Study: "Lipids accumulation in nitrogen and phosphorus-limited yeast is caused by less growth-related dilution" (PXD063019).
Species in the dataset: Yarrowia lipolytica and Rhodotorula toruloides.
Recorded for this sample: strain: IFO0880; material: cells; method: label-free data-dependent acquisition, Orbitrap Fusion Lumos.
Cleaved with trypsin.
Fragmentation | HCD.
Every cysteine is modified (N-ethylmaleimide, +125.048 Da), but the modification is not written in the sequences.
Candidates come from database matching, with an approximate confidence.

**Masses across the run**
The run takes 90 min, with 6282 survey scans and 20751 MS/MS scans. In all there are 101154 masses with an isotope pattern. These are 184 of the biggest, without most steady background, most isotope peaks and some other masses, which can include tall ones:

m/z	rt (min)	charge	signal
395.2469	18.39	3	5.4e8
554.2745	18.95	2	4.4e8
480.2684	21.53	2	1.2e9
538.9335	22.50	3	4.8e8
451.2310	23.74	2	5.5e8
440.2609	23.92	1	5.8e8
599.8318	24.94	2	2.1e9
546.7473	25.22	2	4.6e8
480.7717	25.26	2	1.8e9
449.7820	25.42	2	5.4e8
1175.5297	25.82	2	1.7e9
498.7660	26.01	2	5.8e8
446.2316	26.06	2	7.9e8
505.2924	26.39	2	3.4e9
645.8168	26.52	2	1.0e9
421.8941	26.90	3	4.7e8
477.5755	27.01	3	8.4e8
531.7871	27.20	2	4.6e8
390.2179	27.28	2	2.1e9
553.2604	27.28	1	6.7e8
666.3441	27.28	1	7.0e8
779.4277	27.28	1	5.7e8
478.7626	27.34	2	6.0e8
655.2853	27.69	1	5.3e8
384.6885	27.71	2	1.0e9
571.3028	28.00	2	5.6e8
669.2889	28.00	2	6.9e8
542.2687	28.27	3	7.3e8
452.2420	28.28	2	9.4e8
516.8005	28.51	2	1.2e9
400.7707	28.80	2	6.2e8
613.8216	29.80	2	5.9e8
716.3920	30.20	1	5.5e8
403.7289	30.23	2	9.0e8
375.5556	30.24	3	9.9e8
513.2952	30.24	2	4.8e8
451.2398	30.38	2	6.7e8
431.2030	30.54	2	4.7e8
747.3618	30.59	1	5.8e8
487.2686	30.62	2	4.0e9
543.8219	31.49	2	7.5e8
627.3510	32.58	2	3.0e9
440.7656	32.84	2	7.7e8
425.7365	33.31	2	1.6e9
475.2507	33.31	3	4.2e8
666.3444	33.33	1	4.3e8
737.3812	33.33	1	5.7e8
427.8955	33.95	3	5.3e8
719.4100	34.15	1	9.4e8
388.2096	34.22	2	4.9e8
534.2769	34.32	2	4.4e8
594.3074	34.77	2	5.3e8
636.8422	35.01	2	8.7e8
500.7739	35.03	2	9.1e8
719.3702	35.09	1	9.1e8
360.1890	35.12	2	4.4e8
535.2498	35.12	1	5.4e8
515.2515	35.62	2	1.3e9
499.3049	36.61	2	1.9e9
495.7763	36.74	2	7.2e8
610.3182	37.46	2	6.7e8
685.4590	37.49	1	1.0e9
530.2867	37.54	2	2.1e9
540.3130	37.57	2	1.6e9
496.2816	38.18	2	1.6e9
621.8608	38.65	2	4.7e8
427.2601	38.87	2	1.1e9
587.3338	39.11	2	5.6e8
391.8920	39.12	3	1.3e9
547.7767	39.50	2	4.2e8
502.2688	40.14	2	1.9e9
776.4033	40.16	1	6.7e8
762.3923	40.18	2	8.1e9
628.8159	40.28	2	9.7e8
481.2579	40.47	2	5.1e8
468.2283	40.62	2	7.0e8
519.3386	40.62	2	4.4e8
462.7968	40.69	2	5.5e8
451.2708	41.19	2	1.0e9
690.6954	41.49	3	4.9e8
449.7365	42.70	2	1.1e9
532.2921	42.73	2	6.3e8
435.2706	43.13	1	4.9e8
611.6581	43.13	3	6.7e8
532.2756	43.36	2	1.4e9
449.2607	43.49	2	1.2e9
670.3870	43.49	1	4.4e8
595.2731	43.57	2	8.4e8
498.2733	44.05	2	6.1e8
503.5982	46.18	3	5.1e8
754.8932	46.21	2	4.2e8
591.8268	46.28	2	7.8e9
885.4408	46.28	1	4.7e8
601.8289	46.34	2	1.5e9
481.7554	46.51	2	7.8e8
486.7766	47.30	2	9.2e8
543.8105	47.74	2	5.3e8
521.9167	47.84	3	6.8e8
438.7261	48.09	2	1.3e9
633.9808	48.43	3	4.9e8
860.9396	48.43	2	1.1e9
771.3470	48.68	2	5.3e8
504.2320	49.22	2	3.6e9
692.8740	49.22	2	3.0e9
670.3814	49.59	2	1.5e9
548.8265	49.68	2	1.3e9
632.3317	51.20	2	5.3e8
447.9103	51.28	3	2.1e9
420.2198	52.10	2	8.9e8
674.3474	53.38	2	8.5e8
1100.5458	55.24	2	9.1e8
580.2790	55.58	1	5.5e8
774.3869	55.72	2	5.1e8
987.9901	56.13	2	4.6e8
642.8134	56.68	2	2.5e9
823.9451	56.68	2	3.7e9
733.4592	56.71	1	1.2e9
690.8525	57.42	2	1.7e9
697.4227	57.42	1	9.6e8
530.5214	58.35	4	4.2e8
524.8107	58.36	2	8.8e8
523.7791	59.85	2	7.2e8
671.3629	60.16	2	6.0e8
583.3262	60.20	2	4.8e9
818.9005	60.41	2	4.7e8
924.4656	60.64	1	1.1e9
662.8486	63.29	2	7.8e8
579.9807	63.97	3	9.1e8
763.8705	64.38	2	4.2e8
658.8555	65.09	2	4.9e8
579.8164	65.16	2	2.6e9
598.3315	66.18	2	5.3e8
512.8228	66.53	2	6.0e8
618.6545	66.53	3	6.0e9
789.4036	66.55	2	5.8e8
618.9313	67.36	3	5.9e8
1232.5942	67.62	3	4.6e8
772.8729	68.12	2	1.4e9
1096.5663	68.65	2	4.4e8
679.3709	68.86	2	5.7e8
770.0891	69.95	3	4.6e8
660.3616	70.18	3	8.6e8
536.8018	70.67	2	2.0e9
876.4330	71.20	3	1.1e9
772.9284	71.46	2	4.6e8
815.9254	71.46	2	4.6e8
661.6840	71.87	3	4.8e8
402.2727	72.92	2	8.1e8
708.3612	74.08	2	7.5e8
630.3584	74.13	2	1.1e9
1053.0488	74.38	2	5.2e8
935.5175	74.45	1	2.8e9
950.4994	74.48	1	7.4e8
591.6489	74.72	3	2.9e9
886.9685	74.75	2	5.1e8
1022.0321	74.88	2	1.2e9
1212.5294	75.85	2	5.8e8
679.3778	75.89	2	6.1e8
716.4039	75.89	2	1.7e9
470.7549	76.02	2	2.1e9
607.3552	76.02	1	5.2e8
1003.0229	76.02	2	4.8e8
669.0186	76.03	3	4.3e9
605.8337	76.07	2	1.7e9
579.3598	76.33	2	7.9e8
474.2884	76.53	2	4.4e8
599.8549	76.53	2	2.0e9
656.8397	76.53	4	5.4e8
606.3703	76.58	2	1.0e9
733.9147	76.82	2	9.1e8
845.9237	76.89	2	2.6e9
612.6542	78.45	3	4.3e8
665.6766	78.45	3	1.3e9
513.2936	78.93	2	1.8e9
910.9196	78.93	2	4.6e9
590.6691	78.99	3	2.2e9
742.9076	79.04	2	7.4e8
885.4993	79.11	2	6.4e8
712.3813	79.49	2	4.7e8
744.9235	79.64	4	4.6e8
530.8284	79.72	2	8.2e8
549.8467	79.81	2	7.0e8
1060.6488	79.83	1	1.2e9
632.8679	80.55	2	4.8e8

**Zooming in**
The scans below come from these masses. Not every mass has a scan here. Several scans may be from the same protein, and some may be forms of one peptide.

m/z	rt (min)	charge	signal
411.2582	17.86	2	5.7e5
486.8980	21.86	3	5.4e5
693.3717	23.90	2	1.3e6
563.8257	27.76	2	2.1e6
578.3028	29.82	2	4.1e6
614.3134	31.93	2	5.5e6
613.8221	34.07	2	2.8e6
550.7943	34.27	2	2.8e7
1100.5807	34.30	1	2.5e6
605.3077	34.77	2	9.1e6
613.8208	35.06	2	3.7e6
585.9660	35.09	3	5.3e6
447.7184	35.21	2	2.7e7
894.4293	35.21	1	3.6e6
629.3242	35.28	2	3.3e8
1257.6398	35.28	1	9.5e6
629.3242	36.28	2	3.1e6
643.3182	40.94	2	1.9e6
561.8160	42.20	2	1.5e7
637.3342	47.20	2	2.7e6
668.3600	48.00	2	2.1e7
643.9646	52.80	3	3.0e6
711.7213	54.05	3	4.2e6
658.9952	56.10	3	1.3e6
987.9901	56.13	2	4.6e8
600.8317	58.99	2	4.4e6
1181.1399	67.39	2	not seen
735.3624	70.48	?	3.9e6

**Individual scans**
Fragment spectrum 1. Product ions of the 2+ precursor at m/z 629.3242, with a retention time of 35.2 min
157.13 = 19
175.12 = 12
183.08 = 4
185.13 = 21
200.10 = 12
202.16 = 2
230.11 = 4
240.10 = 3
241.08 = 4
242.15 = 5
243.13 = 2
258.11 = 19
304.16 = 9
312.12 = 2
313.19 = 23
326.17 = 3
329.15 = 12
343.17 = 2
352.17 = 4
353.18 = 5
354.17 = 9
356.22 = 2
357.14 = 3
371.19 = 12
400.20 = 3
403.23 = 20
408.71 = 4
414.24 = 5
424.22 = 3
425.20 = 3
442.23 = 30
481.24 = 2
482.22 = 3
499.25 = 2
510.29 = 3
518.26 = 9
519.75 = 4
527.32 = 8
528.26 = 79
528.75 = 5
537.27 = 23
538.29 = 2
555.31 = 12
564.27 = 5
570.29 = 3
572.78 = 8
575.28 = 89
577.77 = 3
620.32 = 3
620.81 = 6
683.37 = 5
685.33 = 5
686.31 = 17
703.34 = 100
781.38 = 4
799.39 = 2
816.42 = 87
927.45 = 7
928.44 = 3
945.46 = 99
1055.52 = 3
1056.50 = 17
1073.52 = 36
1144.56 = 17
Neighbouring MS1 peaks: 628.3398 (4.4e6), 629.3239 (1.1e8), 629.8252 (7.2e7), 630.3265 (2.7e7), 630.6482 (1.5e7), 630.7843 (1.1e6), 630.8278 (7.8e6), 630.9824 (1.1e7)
Ions assigned: a2 = 157.13, y1 = 175.12, b2 = 185.13, internal AQ = 200.10, internal QE-28 = 230.11, internal QE-18 = 240.10, internal LQ = 242.15, internal EL = 243.13, internal QE = 258.11, y2 = 304.16, b3 = 313.19, internal AQE = 329.15, y6-18^2 = 343.17, y6^2 = 352.17, internal QEL-18 = 353.18, internal QEL = 371.19, y7-17^2 = 400.20, y3 = 403.23, y7^2 = 408.71, a4 = 414.24, b4-18 = 424.22, b4-17 = 425.20, b4 = 442.23, internal QELQ = 499.25, y4 = 518.26, a5 = 527.32, y9-18^2 = 528.26, y9-17^2 = 528.75, y9^2 = 537.27, b5-17 = 538.29, b5 = 555.31, y10-17^2 = 564.27, y10^2 = 572.78, y5 = 575.28, p-18^2 = 620.32, p-17^2 = 620.81, b6 = 683.37, y6-18 = 685.33, y6-17 = 686.31, y6 = 703.34, y7-17 = 799.39, y7 = 816.42, y8-18 = 927.45, y8-17 = 928.44, y8 = 945.46, y9-18 = 1055.52, y9-17 = 1056.50, y9 = 1073.52, y10 = 1144.56
Proposed sequence: LAQELQGDVER
Confidence: 0.99
Next best: nothing close

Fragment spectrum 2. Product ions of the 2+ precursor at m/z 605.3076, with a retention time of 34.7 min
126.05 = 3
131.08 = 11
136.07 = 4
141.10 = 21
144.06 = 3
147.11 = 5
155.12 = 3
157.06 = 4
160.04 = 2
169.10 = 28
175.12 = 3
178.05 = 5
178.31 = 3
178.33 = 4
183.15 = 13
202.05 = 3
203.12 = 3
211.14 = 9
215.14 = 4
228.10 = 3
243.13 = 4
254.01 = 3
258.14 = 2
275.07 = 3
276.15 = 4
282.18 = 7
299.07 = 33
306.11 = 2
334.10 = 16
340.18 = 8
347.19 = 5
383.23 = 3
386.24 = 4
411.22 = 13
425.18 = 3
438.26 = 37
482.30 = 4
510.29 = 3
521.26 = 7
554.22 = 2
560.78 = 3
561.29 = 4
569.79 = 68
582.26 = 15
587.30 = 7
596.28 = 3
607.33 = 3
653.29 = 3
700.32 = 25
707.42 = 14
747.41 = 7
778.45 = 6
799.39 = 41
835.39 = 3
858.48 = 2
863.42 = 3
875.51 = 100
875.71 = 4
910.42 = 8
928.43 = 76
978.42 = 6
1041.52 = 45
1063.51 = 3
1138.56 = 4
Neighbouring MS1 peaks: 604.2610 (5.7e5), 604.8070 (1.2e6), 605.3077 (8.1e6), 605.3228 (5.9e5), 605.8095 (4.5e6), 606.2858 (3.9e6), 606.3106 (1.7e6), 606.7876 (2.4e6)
Ions assigned: a2 = 141.10, y1 = 147.11, b2 = 169.10, internal PI-28 = 183.15, internal PI = 211.14, internal IE-28 = 215.14, internal IE = 243.13, y2-18 = 258.14, y2 = 276.15, b3 = 282.18, internal PIE = 340.18, y3 = 347.19, a4 = 383.23, b4 = 411.22, a5 = 482.30, b5 = 510.29, y11^2 = 521.26, y12-18^2 = 560.78, y12^2 = 569.79, y8 = 700.32, y9 = 799.39, b10 = 863.42, y10-18 = 910.42, y10 = 928.43, y11 = 1041.52, b12 = 1063.51, y12 = 1138.56
Proposed sequence: APIEVN[Ammonia-loss]GGAAAEK
Confidence: 0.70
Next best: nothing close

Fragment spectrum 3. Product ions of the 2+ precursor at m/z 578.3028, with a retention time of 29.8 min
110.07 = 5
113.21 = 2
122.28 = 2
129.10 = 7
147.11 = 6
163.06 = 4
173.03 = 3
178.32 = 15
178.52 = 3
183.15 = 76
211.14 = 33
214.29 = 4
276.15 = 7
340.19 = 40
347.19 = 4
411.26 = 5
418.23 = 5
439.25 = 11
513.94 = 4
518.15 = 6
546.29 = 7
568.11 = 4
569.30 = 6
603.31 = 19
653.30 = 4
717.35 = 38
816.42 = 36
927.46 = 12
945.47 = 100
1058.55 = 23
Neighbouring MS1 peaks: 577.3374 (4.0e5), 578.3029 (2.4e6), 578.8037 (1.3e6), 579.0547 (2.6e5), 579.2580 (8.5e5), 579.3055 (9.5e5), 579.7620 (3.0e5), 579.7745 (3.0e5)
Ions assigned: y1-18 = 129.10, y1 = 147.11, a2 = 183.15, b2 = 211.14, y2 = 276.15, b3 = 340.19, y3 = 347.19, a4 = 411.26, y4 = 418.23, b4 = 439.25, y6 = 546.29, p-18^2 = 569.30, y7 = 603.31, y8 = 717.35, y9 = 816.42, y10-18 = 927.46, y10 = 945.47, y11 = 1058.55
Proposed sequence: PIEVNGGAAAEK
Confidence: 0.99
Next best: nothing close

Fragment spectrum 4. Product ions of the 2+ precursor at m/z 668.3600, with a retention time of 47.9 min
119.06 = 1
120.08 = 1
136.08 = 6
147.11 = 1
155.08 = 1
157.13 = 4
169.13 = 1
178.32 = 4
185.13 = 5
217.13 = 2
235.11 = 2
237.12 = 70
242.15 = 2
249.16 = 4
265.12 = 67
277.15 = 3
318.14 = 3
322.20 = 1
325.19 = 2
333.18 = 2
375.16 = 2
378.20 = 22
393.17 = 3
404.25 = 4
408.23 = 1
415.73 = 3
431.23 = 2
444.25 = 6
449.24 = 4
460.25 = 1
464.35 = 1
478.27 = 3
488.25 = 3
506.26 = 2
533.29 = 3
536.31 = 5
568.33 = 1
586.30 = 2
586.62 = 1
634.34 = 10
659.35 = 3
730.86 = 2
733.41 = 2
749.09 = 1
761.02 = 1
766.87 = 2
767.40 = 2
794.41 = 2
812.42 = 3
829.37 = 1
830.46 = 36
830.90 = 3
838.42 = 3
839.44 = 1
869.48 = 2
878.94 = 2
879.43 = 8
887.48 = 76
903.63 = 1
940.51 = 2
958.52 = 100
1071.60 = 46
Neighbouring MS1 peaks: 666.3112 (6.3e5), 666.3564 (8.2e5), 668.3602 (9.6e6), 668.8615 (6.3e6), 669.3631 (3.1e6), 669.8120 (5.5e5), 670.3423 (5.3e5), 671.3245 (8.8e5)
Ions assigned: Imm-Y = 136.08, y1 = 147.11, internal GP = 155.08, internal IA-28 = 157.13, internal IA = 185.13, a2 = 237.12, internal IAG = 242.15, internal YI-28 = 249.16, b2 = 265.12, internal YI = 277.15, internal AGPV = 325.19, b3 = 378.20, y4 = 404.25, y8^2 = 415.73, b4-18 = 431.23, y9^2 = 444.25, b4 = 449.24, a5 = 478.27, b5-18 = 488.25, b5 = 506.26, y5 = 533.29, y11^2 = 536.31, y6 = 634.34, p-18^2 = 659.35, y7 = 733.41, y8 = 830.46, y9-18 = 869.48, y9 = 887.48, y10-18 = 940.51, y10 = 958.52, y11 = 1071.60
Proposed sequence: TYIAGPVTEGSIK
Confidence: 0.65
Next best: TYLAGPVTEGSIK (confidence 0.30)
I/L variants: identical fragment masses.

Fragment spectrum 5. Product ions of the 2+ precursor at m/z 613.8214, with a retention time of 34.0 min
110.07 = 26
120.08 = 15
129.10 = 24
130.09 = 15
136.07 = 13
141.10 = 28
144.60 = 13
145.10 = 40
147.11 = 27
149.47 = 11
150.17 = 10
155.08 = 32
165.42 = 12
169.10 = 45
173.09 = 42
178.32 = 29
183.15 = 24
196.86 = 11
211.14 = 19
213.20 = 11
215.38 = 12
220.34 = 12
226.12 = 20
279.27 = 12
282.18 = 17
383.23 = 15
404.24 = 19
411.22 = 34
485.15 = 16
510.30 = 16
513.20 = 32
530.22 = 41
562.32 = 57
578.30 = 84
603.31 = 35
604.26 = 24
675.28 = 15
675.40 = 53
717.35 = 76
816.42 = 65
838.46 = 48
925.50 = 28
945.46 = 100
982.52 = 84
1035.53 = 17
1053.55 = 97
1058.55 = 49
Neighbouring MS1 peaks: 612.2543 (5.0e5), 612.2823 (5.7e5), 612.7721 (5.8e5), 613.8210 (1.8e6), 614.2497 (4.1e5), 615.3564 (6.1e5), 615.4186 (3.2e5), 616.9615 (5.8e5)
Compared with scan 3, the neutral mass is about 71.04 Da heavier. Shared peaks include scan 3's y1, y7, y8, y9, y10 and y11. Shifted by that mass: scan 3's b2 to 282.18 (b3 here), b3 to 411.22 (b4 here), b4 to 510.30 (b5 here).
Ions assigned: y1-18 = 129.10, y1-17 = 130.09, a2 = 141.10, y1 = 147.11, b2 = 169.10, b3 = 282.18, a4 = 383.23, b4 = 411.22, b5 = 510.30, y12^2 = 578.30, y7 = 603.31, y8 = 717.35, y9 = 816.42, y10 = 945.46, y11 = 1058.55
Proposed sequence: APIEVNGGAAAEK
Confidence: 0.99
Next best: nothing close

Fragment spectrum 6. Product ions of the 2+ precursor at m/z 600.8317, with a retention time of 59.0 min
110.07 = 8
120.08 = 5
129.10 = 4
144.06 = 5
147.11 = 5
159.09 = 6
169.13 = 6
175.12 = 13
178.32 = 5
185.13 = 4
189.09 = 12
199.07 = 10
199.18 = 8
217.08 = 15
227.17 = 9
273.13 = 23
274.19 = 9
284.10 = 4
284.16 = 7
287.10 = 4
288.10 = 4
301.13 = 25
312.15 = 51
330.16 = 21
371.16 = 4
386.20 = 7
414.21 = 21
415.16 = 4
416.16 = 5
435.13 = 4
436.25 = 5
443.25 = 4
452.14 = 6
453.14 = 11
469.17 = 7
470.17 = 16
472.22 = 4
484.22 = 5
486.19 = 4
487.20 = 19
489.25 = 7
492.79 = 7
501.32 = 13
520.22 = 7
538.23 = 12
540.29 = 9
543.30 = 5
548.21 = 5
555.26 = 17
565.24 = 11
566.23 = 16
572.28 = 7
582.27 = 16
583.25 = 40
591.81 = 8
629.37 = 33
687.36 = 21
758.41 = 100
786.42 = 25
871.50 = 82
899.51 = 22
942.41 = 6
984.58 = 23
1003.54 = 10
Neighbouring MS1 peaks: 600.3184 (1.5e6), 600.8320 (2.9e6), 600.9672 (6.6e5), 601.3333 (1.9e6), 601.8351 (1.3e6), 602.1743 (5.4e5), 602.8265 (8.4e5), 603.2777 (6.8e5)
Ions assigned: y1 = 175.12, a2 = 189.09, b2-18 = 199.07, internal LL-28 = 199.18, b2 = 217.08, internal LL = 227.17, y2 = 274.19, b3-18 = 312.15, b3 = 330.16, y7^2 = 436.25, b4 = 443.25, y8^2 = 492.79, y4 = 501.32, b5 = 572.28, y5 = 629.37, y6 = 758.41, y7 = 871.50, y8 = 984.58
Proposed sequence: DTLLEQNLVR
Confidence: 0.99
Next best: nothing close

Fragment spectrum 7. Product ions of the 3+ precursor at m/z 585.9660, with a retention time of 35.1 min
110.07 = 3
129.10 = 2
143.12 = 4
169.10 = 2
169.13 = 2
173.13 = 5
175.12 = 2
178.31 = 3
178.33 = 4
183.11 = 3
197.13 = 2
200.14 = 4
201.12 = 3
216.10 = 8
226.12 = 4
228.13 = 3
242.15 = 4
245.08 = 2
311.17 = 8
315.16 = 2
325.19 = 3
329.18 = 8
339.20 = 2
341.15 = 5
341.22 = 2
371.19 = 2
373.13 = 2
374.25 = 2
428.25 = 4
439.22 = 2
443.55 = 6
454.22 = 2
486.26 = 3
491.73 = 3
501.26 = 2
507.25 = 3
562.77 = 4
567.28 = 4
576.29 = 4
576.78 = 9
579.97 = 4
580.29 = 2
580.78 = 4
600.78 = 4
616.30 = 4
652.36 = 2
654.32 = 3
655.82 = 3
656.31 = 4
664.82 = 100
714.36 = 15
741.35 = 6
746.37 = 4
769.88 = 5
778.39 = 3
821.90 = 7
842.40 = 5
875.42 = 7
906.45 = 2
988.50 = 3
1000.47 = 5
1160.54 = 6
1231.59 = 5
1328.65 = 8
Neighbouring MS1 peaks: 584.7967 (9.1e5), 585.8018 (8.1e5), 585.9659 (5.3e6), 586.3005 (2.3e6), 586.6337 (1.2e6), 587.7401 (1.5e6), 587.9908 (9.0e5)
Ions assigned: y1-18 = 129.10, internal PA = 169.10, internal VP-28 = 169.13, a2 = 173.13, b2-18 = 183.11, internal VP = 197.13, internal QV-28 = 200.14, b2 = 201.12, internal SQ = 216.10, internal PAG = 226.12, internal QV = 228.13, internal DE = 245.08, b3-18 = 311.17, internal SQV = 315.16, internal QVP = 325.19, b3 = 329.18, internal PAGD = 341.15, internal IEQ = 371.19, internal EQD = 373.13, y3 = 374.25, b4 = 428.25, p-18^3 = 579.97, p-17^3 = 580.29, y10^2 = 580.78, y11^2 = 616.30, y12-18^2 = 655.82, y12-17^2 = 656.31, y12^2 = 664.82, y13^2 = 714.36, y6 = 746.37, y14-17^2 = 769.88, y14^2 = 778.39, y15^2 = 821.90, y7 = 875.42, y8 = 988.50, y10 = 1160.54, y11 = 1231.59, y12 = 1328.65
Proposed sequence: LSQVPAGDIEQDEARK
Confidence: 0.99
Next best: nothing close

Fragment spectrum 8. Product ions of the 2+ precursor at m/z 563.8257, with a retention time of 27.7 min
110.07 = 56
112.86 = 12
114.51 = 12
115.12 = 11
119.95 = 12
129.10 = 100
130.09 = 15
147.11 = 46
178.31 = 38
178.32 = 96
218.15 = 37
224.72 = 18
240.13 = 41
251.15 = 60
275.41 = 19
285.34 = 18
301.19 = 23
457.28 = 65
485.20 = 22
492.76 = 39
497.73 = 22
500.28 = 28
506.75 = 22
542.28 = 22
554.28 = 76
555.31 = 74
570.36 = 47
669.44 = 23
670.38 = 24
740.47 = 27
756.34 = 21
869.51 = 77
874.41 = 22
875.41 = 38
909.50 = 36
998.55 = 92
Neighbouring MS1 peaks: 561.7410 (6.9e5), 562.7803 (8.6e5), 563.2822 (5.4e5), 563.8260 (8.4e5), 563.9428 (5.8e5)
Ions assigned: y1-18 = 129.10, y1-17 = 130.09, y1 = 147.11, y2 = 218.15, b2-18 = 240.13, y5 = 457.28, p-17^2 = 555.31, y6 = 570.36, y7 = 669.44, b6 = 670.38, y8 = 740.47, y9 = 869.51, b9 = 909.50, y10 = 998.55
Proposed sequence: KEEAVLPAAAK
Confidence: 0.99
Next best: nothing close

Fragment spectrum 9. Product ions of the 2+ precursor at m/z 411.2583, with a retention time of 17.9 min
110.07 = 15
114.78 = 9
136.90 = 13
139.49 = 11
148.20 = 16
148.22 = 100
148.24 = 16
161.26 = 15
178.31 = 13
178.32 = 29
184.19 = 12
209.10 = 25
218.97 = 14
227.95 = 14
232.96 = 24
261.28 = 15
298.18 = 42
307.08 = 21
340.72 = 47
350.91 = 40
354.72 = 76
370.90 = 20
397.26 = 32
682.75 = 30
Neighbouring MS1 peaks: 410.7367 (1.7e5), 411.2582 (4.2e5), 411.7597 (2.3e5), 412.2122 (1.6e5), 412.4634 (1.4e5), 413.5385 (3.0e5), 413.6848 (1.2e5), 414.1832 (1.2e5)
Ions assigned: no assignments
Proposed sequence: no reliable match

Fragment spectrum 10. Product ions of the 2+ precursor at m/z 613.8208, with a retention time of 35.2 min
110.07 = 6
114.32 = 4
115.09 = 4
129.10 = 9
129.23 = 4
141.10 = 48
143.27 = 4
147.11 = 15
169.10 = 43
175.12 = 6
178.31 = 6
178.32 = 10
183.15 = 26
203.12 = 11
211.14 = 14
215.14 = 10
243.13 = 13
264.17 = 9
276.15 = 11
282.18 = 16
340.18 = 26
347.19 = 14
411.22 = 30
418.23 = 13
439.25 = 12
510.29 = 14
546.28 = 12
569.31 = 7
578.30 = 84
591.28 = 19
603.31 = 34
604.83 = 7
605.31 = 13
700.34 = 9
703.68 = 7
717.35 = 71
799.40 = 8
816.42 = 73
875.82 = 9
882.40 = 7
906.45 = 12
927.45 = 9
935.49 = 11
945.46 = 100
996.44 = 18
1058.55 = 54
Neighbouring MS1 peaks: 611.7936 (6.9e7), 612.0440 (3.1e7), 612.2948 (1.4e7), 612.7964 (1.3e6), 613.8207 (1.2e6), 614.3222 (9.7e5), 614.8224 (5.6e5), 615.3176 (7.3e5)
Same precursor as scan 5. Shared peaks include that scan's b5, y1, y7, y8, y9, y10, y11 and y12^2.
Ions assigned: y1-18 = 129.10, a2 = 141.10, y1 = 147.11, b2 = 169.10, internal PI-28 = 183.15, internal PI = 211.14, internal IE-28 = 215.14, internal IE = 243.13, b3-18 = 264.17, y2 = 276.15, b3 = 282.18, internal PIE = 340.18, y3 = 347.19, b4 = 411.22, y4 = 418.23, internal PIEV = 439.25, b5 = 510.29, y6 = 546.28, y12^2 = 578.30, y7 = 603.31, p-17^2 = 605.31, y8 = 717.35, y9-17 = 799.40, y9 = 816.42, y10-18 = 927.45, y10 = 945.46, y11 = 1058.55
Proposed sequence: APIEVNGGAAAEK
Confidence: 0.99
Next best: nothing close

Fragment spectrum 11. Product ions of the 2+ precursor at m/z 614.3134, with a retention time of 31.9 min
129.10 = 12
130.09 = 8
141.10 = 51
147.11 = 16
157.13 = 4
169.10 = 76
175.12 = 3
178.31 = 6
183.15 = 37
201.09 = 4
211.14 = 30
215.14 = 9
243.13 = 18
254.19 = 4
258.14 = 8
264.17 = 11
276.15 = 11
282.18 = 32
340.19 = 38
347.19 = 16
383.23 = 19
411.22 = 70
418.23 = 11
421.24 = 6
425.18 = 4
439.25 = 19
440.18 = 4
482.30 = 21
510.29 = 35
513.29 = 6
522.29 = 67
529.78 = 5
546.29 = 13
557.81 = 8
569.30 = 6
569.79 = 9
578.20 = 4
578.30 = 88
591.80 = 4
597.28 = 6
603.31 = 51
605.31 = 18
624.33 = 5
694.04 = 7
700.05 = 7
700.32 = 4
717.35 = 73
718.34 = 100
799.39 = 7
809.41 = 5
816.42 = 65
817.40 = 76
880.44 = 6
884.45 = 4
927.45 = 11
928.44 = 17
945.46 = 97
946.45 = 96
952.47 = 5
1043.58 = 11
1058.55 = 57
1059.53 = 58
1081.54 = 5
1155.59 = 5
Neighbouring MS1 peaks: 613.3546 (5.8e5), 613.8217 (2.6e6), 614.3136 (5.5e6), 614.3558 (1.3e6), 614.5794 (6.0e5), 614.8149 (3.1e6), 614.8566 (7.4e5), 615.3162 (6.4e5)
Compared with scan 5, this peptide measures about 0.98 Da heavier. Recurring here: that scan's b2, b3, b4, b5, y1 and y7. Moved by the same mass: scan 5's y8 to 718.34, y9 to 817.40, y10 to 946.45, y11 to 1059.53.
Ions assigned: y1-18 = 129.10, y1-17 = 130.09, a2 = 141.10, y1 = 147.11, b2 = 169.10, internal PI-28 = 183.15, internal AE = 201.09, internal PI = 211.14, internal IE-28 = 215.14, internal IE = 243.13, a3 = 254.19, y2-18 = 258.14, b3-18 = 264.17, y2 = 276.15, b3 = 282.18, internal PIE = 340.19, y3 = 347.19, a4 = 383.23, b4 = 411.22, y4 = 418.23, internal PIEV = 439.25, a5 = 482.30, b5 = 510.29, y6 = 546.29, y12-18^2 = 569.79, y7 = 603.31, p-18^2 = 605.31, y8-18 = 700.32, y8 = 718.34, y9-18 = 799.39, y9 = 817.40, y10-18 = 928.44, y10 = 946.45, b11 = 952.47, y11 = 1059.53
Proposed sequence: APIEVN[Deamidated]GGAAAEK
Confidence: 0.80
Next best: APIEVNGGAAAEK picked at isotope +1 (confidence 0.15)
The extra dalton could be deamidation or an isotope peak.

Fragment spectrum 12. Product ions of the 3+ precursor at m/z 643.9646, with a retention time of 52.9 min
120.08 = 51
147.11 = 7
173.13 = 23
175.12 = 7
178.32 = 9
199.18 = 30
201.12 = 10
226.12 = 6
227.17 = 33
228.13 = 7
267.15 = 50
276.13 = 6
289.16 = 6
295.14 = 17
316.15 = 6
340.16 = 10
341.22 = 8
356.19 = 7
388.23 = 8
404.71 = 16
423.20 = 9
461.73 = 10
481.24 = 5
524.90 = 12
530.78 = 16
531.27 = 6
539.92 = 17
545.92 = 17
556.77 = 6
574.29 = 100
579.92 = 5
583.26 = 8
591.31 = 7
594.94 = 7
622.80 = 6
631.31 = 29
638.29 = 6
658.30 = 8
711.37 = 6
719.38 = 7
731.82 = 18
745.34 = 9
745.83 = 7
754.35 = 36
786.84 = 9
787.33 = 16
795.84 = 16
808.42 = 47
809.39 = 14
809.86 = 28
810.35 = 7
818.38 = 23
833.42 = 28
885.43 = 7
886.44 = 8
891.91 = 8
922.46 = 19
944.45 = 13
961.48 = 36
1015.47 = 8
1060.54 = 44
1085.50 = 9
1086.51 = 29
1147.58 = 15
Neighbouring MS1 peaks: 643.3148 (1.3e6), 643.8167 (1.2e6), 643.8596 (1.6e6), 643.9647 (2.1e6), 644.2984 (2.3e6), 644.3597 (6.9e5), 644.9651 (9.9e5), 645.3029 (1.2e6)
Ions assigned: no assignments
Proposed sequence: not identified

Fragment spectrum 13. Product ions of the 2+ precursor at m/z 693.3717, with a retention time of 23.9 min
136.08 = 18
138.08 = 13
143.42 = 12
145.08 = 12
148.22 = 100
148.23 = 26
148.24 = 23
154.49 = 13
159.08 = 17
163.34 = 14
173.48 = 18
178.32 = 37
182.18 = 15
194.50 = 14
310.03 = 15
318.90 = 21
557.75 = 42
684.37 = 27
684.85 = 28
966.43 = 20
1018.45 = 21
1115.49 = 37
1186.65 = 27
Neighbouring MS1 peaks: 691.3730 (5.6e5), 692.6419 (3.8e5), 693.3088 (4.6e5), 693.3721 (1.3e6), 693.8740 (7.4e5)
Ions assigned: no assignments
Proposed sequence: none found

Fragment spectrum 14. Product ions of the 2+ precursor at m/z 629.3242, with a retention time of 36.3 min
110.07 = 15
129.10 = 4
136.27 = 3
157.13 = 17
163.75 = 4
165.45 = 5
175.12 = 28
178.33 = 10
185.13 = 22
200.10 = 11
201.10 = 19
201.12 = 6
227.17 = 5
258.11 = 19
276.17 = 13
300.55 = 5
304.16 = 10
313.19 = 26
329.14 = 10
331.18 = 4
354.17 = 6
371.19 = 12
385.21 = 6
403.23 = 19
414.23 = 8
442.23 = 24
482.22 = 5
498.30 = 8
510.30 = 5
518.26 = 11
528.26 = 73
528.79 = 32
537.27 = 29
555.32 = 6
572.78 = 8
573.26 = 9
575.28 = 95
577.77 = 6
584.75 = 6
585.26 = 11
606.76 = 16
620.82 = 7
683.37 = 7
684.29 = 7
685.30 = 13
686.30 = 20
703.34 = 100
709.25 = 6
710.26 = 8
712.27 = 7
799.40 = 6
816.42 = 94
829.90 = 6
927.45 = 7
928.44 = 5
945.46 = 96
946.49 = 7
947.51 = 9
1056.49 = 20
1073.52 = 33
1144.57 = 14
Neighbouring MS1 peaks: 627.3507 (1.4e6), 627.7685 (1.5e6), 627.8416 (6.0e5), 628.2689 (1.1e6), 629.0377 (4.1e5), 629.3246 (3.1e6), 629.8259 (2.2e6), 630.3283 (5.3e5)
The same precursor as scan 1. Shared peaks include that scan's y5, y6, y7, y8, y9, y9^2, y10 and y10^2.
Ions assigned: a2 = 157.13, y1 = 175.12, b2 = 185.13, internal AQ = 200.10, internal QE = 258.11, y2 = 304.16, b3 = 313.19, internal AQE = 329.14, internal QEL = 371.19, y3 = 403.23, a4 = 414.23, b4 = 442.23, y4 = 518.26, y9-18^2 = 528.26, y9^2 = 537.27, y10^2 = 572.78, y5 = 575.28, p-17^2 = 620.82, b6 = 683.37, y6-17 = 686.30, y6 = 703.34, y7-17 = 799.40, y7 = 816.42, y8-18 = 927.45, y8-17 = 928.44, y8 = 945.46, y9-17 = 1056.49, y9 = 1073.52, y10 = 1144.57
Proposed sequence: LAQELQGDVER
Confidence: 0.99
Next best: nothing close

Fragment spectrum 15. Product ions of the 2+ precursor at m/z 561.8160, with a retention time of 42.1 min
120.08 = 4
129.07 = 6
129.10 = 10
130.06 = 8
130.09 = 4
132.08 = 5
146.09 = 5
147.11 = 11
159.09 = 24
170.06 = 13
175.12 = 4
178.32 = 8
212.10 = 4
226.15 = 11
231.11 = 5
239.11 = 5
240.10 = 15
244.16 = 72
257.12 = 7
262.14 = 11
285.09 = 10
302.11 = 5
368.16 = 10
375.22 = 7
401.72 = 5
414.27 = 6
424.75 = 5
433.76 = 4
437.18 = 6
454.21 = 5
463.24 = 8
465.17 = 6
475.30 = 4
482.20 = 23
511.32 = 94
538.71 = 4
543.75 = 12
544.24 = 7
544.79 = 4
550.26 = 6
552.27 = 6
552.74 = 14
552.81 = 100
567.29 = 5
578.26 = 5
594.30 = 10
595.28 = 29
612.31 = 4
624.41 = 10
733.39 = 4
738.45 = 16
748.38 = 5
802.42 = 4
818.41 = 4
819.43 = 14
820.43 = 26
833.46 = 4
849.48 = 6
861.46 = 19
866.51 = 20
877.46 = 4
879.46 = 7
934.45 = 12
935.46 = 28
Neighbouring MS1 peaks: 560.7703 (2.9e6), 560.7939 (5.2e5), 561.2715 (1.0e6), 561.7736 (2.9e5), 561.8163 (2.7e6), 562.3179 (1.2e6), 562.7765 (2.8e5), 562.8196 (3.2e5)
Ions assigned: y1-18 = 129.10, y1-17 = 130.09, y1 = 147.11, y2-18 = 226.15, b2-18 = 239.11, b2-17 = 240.10, y2 = 244.16, b2 = 257.12, b3-17 = 368.16, y4 = 414.27, y8^2 = 433.76, b4-17 = 482.20, y5 = 511.32, p-18^2 = 552.81, b5-18 = 594.30, b5-17 = 595.28, b5 = 612.31, y6 = 624.41, y7 = 738.45, y8-17 = 849.48, b8-18 = 861.46, y8 = 866.51, b8 = 879.46
Proposed sequence: QQQNIPGLPK
Confidence: 0.99
Next best: nothing close

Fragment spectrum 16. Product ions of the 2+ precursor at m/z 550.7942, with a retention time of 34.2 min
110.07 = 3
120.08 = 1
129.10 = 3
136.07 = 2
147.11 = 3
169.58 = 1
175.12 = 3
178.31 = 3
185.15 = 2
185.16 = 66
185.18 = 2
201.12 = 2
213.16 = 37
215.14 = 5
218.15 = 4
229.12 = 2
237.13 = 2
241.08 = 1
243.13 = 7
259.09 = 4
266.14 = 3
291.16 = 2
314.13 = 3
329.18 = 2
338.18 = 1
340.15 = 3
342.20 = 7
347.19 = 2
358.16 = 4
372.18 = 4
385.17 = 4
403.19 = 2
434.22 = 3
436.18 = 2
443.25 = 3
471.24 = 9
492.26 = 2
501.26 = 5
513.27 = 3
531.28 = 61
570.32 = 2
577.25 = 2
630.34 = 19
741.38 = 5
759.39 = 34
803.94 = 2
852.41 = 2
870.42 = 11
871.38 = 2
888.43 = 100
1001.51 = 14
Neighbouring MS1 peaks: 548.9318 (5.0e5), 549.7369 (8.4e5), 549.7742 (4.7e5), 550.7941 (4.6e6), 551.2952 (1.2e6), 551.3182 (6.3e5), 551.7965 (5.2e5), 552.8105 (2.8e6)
Ions assigned: y1-18 = 129.10, y1 = 147.11, a2 = 185.16, y2-17 = 201.12, b2 = 213.16, internal LE-28 = 215.14, y2 = 218.15, internal EV = 229.12, internal LE = 243.13, internal EE = 259.09, y5^2 = 266.14, internal PSE = 314.13, y3-18 = 329.18, internal EEV-18 = 340.15, b3 = 342.20, y3 = 347.19, internal EEV = 358.16, internal LEE = 372.18, internal PSEA = 385.17, y4 = 434.22, a4 = 443.25, b4 = 471.24, y9-18^2 = 492.26, y9^2 = 501.26, y5-18 = 513.27, y5 = 531.28, b5 = 570.32, y6 = 630.34, y7-18 = 741.38, y7 = 759.39, y8-18 = 870.42, y8 = 888.43, y9 = 1001.51
Proposed sequence: VLEEVPSEAK
Confidence: 0.99
Next best: nothing close

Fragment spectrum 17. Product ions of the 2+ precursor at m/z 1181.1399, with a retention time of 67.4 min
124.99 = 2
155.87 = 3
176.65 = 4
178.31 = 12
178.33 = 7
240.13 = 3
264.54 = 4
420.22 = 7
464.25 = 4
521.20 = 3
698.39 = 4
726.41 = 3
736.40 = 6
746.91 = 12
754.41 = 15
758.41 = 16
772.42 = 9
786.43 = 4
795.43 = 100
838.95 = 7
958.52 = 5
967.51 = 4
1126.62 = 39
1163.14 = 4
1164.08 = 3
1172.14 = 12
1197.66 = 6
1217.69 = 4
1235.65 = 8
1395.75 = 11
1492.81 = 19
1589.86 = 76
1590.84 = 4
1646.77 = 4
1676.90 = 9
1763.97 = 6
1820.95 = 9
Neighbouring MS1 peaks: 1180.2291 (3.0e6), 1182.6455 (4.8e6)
Ions assigned: b3-18 = 240.13, y4 = 420.22, y15^2 = 698.39, y16^2 = 746.91, b9-18 = 754.41, y8 = 758.41, b9 = 772.42, y17-18^2 = 786.43, y17^2 = 795.43, y18^2 = 838.95, y10 = 958.52, y21^2 = 967.51, y12 = 1126.62, p-18^2 = 1172.14, y13 = 1197.66, b14 = 1235.65, y15 = 1395.75, y16 = 1492.81, y17 = 1589.86, y18 = 1676.90, y20 = 1820.95
Proposed sequence: LGSIGLGSSPPPTAPATVGPAIASSR
Confidence: 0.90
Next best: nothing close

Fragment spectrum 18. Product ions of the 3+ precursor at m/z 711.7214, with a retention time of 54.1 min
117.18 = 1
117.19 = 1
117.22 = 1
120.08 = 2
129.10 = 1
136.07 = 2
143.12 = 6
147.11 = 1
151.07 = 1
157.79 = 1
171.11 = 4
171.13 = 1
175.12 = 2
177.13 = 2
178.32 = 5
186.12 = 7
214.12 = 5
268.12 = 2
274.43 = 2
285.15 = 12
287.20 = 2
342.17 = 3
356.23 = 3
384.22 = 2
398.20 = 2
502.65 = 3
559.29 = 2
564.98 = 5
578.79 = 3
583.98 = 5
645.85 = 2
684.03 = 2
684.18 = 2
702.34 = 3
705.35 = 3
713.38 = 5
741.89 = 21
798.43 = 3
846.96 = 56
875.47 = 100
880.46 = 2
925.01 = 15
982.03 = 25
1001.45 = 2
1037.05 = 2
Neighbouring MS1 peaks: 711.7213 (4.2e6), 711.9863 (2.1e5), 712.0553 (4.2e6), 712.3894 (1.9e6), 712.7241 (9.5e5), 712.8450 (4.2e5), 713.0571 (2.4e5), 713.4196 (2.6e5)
Ions assigned: a2 = 143.12, b2 = 171.11, y1 = 175.12, internal VN-28 = 186.12, internal VN = 214.12, b3 = 285.15, a4 = 356.23, b4 = 384.22, y12^2 = 578.79, y15^2 = 713.38, y16^2 = 741.89, y17^2 = 798.43, y18^2 = 846.96, y19^2 = 875.47, y20^2 = 925.01, y21^2 = 982.03
Proposed sequence: AVNVGPIGGVIGRPASNASSGPR
Confidence: 0.90
Next best: nothing close

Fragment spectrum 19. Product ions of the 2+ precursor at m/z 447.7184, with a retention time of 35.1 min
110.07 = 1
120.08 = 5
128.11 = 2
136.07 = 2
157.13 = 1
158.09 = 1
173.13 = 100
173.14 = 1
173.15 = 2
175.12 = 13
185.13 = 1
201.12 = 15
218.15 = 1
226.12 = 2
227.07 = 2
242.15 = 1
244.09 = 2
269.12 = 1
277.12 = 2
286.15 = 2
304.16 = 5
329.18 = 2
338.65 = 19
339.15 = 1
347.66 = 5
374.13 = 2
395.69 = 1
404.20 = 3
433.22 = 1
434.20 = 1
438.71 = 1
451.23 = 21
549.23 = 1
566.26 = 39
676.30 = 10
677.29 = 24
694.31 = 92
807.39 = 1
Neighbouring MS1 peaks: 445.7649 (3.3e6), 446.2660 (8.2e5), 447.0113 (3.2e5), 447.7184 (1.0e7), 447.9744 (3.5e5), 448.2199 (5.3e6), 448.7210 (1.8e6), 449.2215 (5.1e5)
Ions assigned: Imm-F = 120.08, y1-17 = 158.09, a2 = 173.13, y1 = 175.12, b2 = 201.12, internal LQ = 242.15, internal QD = 244.09, internal FE = 277.12, y2-18 = 286.15, y2 = 304.16, b3 = 329.18, y5-18^2 = 338.65, y5-17^2 = 339.15, y5^2 = 347.66, y6-17^2 = 395.69, y6^2 = 404.20, y3-18 = 433.22, y3-17 = 434.20, p-18^2 = 438.71, y3 = 451.23, y4-17 = 549.23, y4 = 566.26, y5-18 = 676.30, y5-17 = 677.29, y5 = 694.31, y6 = 807.39
Proposed sequence: SLQDFER
Confidence: 0.99
Next best: nothing close

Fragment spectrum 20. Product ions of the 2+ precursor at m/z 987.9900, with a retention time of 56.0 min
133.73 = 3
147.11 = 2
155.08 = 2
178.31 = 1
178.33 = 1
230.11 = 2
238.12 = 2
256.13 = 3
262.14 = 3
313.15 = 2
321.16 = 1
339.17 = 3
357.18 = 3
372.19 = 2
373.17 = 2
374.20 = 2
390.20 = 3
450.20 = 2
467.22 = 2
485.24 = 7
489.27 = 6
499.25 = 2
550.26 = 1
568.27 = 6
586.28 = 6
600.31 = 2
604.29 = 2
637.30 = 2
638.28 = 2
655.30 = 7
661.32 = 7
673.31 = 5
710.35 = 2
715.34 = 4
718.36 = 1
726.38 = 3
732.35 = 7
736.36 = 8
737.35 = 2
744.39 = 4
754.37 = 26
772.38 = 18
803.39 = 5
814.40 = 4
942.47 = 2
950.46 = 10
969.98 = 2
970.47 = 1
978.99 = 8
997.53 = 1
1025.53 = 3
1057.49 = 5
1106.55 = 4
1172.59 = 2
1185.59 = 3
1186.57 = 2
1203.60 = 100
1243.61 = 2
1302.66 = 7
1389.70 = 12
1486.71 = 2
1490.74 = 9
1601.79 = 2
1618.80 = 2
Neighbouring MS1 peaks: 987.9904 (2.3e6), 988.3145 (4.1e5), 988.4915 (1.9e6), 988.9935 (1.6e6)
Ions assigned: y1 = 147.11, b2 = 155.08, internal TQ = 230.11, b3-18 = 238.12, b3 = 256.13, y2 = 262.14, b4-18 = 339.17, b4 = 357.18, y3-18 = 372.19, y3-17 = 373.17, y3 = 390.20, b5-18 = 467.22, b5 = 485.24, y4 = 489.27, b6-18 = 568.27, b6 = 586.28, y5 = 604.29, b7-18 = 655.30, y6 = 661.32, b7 = 673.31, y7 = 732.35, a8 = 744.39, b8-18 = 754.37, b8 = 772.38, y8 = 803.39, y9 = 950.46, p-18^2 = 978.99, a11 = 997.53, b11 = 1025.53, y11 = 1106.55, b12 = 1172.59, y12-18 = 1185.59, y12-17 = 1186.57, y12 = 1203.60, y13 = 1302.66, y14 = 1389.70, b16 = 1486.71, y15 = 1490.74, y16-17 = 1601.79, y16 = 1618.80
Proposed sequence: PGTTQTSVPGVFAAGDVQDK
Confidence: 0.99
Next best: nothing close

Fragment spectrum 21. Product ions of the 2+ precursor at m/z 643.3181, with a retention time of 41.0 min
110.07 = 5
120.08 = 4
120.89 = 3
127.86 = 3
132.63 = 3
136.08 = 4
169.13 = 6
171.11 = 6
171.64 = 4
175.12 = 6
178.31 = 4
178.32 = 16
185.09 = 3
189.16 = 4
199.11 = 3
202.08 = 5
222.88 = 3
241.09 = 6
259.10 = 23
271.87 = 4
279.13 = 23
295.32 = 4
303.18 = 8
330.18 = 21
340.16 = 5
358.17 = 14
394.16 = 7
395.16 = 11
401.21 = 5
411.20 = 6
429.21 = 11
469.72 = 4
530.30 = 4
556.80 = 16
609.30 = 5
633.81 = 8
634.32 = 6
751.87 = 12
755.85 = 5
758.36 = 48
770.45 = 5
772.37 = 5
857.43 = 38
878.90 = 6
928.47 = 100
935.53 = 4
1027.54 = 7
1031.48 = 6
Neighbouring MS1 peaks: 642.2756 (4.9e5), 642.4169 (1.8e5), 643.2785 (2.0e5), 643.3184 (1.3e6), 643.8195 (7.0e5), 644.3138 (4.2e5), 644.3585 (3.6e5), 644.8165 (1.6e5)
Ions assigned: internal VA = 171.11, y1 = 175.12, b3 = 202.08, b4-18 = 241.09, b4 = 259.10, y2 = 303.18, a5 = 330.18, b5-18 = 340.16, b5 = 358.17, a6 = 401.21, b6-18 = 411.20, b6 = 429.21, y4 = 530.30, p-18^2 = 634.32, y5 = 758.36, y6 = 857.43, y7 = 928.47, y8 = 1027.54
Proposed sequence: SGGGVAVCQVQR
Confidence: 0.99
Next best: nothing close

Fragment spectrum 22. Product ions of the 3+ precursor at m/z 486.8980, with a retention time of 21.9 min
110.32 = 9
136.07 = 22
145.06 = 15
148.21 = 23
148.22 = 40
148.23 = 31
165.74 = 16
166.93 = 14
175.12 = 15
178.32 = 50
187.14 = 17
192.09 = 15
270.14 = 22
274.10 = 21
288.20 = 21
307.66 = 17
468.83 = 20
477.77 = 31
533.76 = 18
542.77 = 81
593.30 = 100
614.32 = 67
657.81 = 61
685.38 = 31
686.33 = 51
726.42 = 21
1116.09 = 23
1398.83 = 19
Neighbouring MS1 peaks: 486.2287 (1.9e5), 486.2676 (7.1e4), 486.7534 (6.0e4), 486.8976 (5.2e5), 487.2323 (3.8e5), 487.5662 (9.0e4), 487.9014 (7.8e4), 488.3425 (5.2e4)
Ions assigned: Imm-Y = 136.07, b2 = 145.06, y1 = 175.12, b3 = 274.10, y9-18^2 = 533.76, y9^2 = 542.77, y10^2 = 593.30, y11^2 = 657.81, y12^2 = 686.33
Proposed sequence: SGETISSTDYSRR
Confidence: 0.90
Next best: nothing close

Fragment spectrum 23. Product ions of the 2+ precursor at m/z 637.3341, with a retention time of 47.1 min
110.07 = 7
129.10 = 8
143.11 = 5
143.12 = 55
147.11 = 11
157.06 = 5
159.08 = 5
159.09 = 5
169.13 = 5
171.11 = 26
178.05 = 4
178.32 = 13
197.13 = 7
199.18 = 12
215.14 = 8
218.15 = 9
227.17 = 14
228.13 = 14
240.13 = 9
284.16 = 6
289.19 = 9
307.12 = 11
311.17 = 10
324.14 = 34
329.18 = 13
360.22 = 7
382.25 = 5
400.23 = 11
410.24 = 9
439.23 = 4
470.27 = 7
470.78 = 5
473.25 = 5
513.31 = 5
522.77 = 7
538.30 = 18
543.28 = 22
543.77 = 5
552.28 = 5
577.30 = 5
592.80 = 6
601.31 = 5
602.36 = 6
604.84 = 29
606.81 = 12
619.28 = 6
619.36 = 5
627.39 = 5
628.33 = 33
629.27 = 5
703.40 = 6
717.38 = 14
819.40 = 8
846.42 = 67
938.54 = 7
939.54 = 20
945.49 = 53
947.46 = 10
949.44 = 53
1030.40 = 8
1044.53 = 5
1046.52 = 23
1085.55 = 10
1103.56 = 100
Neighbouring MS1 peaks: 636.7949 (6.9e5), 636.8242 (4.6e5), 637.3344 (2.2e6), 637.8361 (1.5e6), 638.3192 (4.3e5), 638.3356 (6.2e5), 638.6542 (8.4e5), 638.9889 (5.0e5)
Ions assigned: y1-18 = 129.10, a2 = 143.12, y1 = 147.11, internal GT = 159.08, b2 = 171.11, y2 = 218.15, b3 = 228.13, y3 = 289.19, b4-18 = 311.17, b4 = 329.18, y4 = 360.22, b5-18 = 410.24, y9^2 = 473.25, y11-18^2 = 543.28, y11-17^2 = 543.77, y11^2 = 552.28, y12-18^2 = 592.80, y6 = 602.36, p-18^2 = 628.33, y7 = 717.38, y8 = 846.42, y9 = 945.49, y10 = 1046.52, y11-18 = 1085.55, y11 = 1103.56
Proposed sequence: AVGTVEDELAAAK
Confidence: 0.99
Next best: nothing close

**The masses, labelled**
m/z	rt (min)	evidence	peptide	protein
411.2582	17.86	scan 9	unassigned	-
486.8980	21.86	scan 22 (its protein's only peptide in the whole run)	SGETISSTDYSRR	Ribokinase (A0A0K3CPR9) (rests on one peptide)
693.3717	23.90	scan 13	unassigned	-
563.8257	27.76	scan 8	KEEAVLPAAAK	Inner centromere protein ARK-binding domain-containing protein (A0A0K3C9C2)
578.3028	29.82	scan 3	PIEVNGGAAAEK	Thioredoxin reductase (A0A2T0A2V4)
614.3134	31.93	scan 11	APIEVN[Deamidated]GGAAAEK (uncertain)	Thioredoxin reductase (A0A2T0A2V4)
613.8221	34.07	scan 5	APIEVNGGAAAEK	Thioredoxin reductase (A0A2T0A2V4)
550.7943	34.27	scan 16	VLEEVPSEAK	30S ribosomal protein S10 (A0A0K3CKL1)
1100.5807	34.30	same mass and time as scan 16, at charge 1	VLEEVPSEAK	30S ribosomal protein S10 (A0A0K3CKL1)
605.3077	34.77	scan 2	APIEVN[Ammonia-loss]GGAAAEK (uncertain)	Thioredoxin reductase (A0A2T0A2V4), if the peptide is right
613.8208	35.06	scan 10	APIEVNGGAAAEK	Thioredoxin reductase (A0A2T0A2V4)
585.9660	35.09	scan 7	LSQVPAGDIEQDEARK	Inner centromere protein ARK-binding domain-containing protein (A0A0K3C9C2)
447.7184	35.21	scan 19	SLQDFER	BY PROTMAP: gi|647401714|emb|CDR48069.1| RHTO0S16e00606g1_1 [Rhodosporidium toruloides] (A0A0K3CGU6)
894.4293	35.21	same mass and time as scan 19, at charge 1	SLQDFER	BY PROTMAP: gi|647401714|emb|CDR48069.1| RHTO0S16e00606g1_1 [Rhodosporidium toruloides] (A0A0K3CGU6)
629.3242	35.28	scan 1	LAQELQGDVER	30S ribosomal protein S10 (A0A0K3CKL1)
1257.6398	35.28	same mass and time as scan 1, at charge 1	LAQELQGDVER	30S ribosomal protein S10 (A0A0K3CKL1)
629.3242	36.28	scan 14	LAQELQGDVER	30S ribosomal protein S10 (A0A0K3CKL1)
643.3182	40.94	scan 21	SGGGVAVCQVQR	BY PROTMAP: gi|472588397|gb|EMS25869.1| AP-3 complex subunit mu-1 [Rhodosporidium toruloides NP11] gi|647396189|emb|CDR38212.1| RHTO0S03e05930g1_1 [Rhodosporidium toruloides] (A0A0K3C810)
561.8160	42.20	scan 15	QQQNIPGLPK	Stress response protein NST1 (A0A0K3CNL1)
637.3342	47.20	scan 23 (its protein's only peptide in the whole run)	AVGTVEDELAAAK	Proteophosphoglycan 5 (A0A2S9ZZZ5) (rests on one peptide)
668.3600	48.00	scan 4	TYIAGPVTEGSIK (I or L uncertain)	BY PROTMAP: gi|472588397|gb|EMS25869.1| AP-3 complex subunit mu-1 [Rhodosporidium toruloides NP11] gi|647396189|emb|CDR38212.1| RHTO0S03e05930g1_1 [Rhodosporidium toruloides] (A0A0K3C810)
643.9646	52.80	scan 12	unassigned	-
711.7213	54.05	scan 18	AVNVGPIGGVIGRPASNASSGPR	Stress response protein NST1 (A0A0K3CNL1)
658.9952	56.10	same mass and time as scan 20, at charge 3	PGTTQTSVPGVFAAGDVQDK	Thioredoxin reductase (A0A2T0A2V4)
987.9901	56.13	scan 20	PGTTQTSVPGVFAAGDVQDK	Thioredoxin reductase (A0A2T0A2V4)
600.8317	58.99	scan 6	DTLLEQNLVR	BY PROTMAP: gi|647401714|emb|CDR48069.1| RHTO0S16e00606g1_1 [Rhodosporidium toruloides] (A0A0K3CGU6)
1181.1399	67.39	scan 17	LGSIGLGSSPPPTAPATVGPAIASSR	Inner centromere protein ARK-binding domain-containing protein (A0A0K3C9C2)
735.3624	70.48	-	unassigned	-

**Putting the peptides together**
- Scans 1, 14 and 16: 2 peptides of 30S ribosomal protein S10 (FGENESH: predicted gene_9.434, A0A0K3CKL1). These scans cover residues 250-260 and 276-285 of its 295 residues.
- Scans 3, 5, 10, 11 and 20: 3 peptides of Thioredoxin reductase (AAT19DRAFT_9688, A0A2T0A2V4). These scans cover residues 72-84 and 358-377 of its 407 residues. Scan 2 may belong here too.
- Scans 4 and 21: 2 peptides of BY PROTMAP: gi|472588397|gb|EMS25869.1| AP-3 complex subunit mu-1 [Rhodosporidium toruloides NP11] gi|647396189|emb|CDR38212.1| RHTO0S03e05930g1_1 [Rhodosporidium toruloides] (FGENESH: predicted gene_1.623, A0A0K3C810). These scans cover residues 75-86 and 117-129 of its 481 residues.
- Scans 6 and 19: 2 peptides of BY PROTMAP: gi|647401714|emb|CDR48069.1| RHTO0S16e00606g1_1 [Rhodosporidium toruloides] (FGENESH: predicted gene_9.131, A0A0K3CGU6). These scans cover residues 297-303 and 327-336 of its 422 residues.
- Scans 7, 8 and 17: 3 peptides of Inner centromere protein ARK-binding domain-containing protein (FGENESH: predicted gene_2.150, A0A0K3C9C2). These scans cover residues 223-233, 367-392 and 477-492 of its 1320 residues.
- Scans 15 and 18: 2 peptides of Stress response protein NST1 (FGENESH: predicted gene_13.259, A0A0K3CNL1). These scans cover residues 1084-1093 and 1266-1288 of its 1458 residues.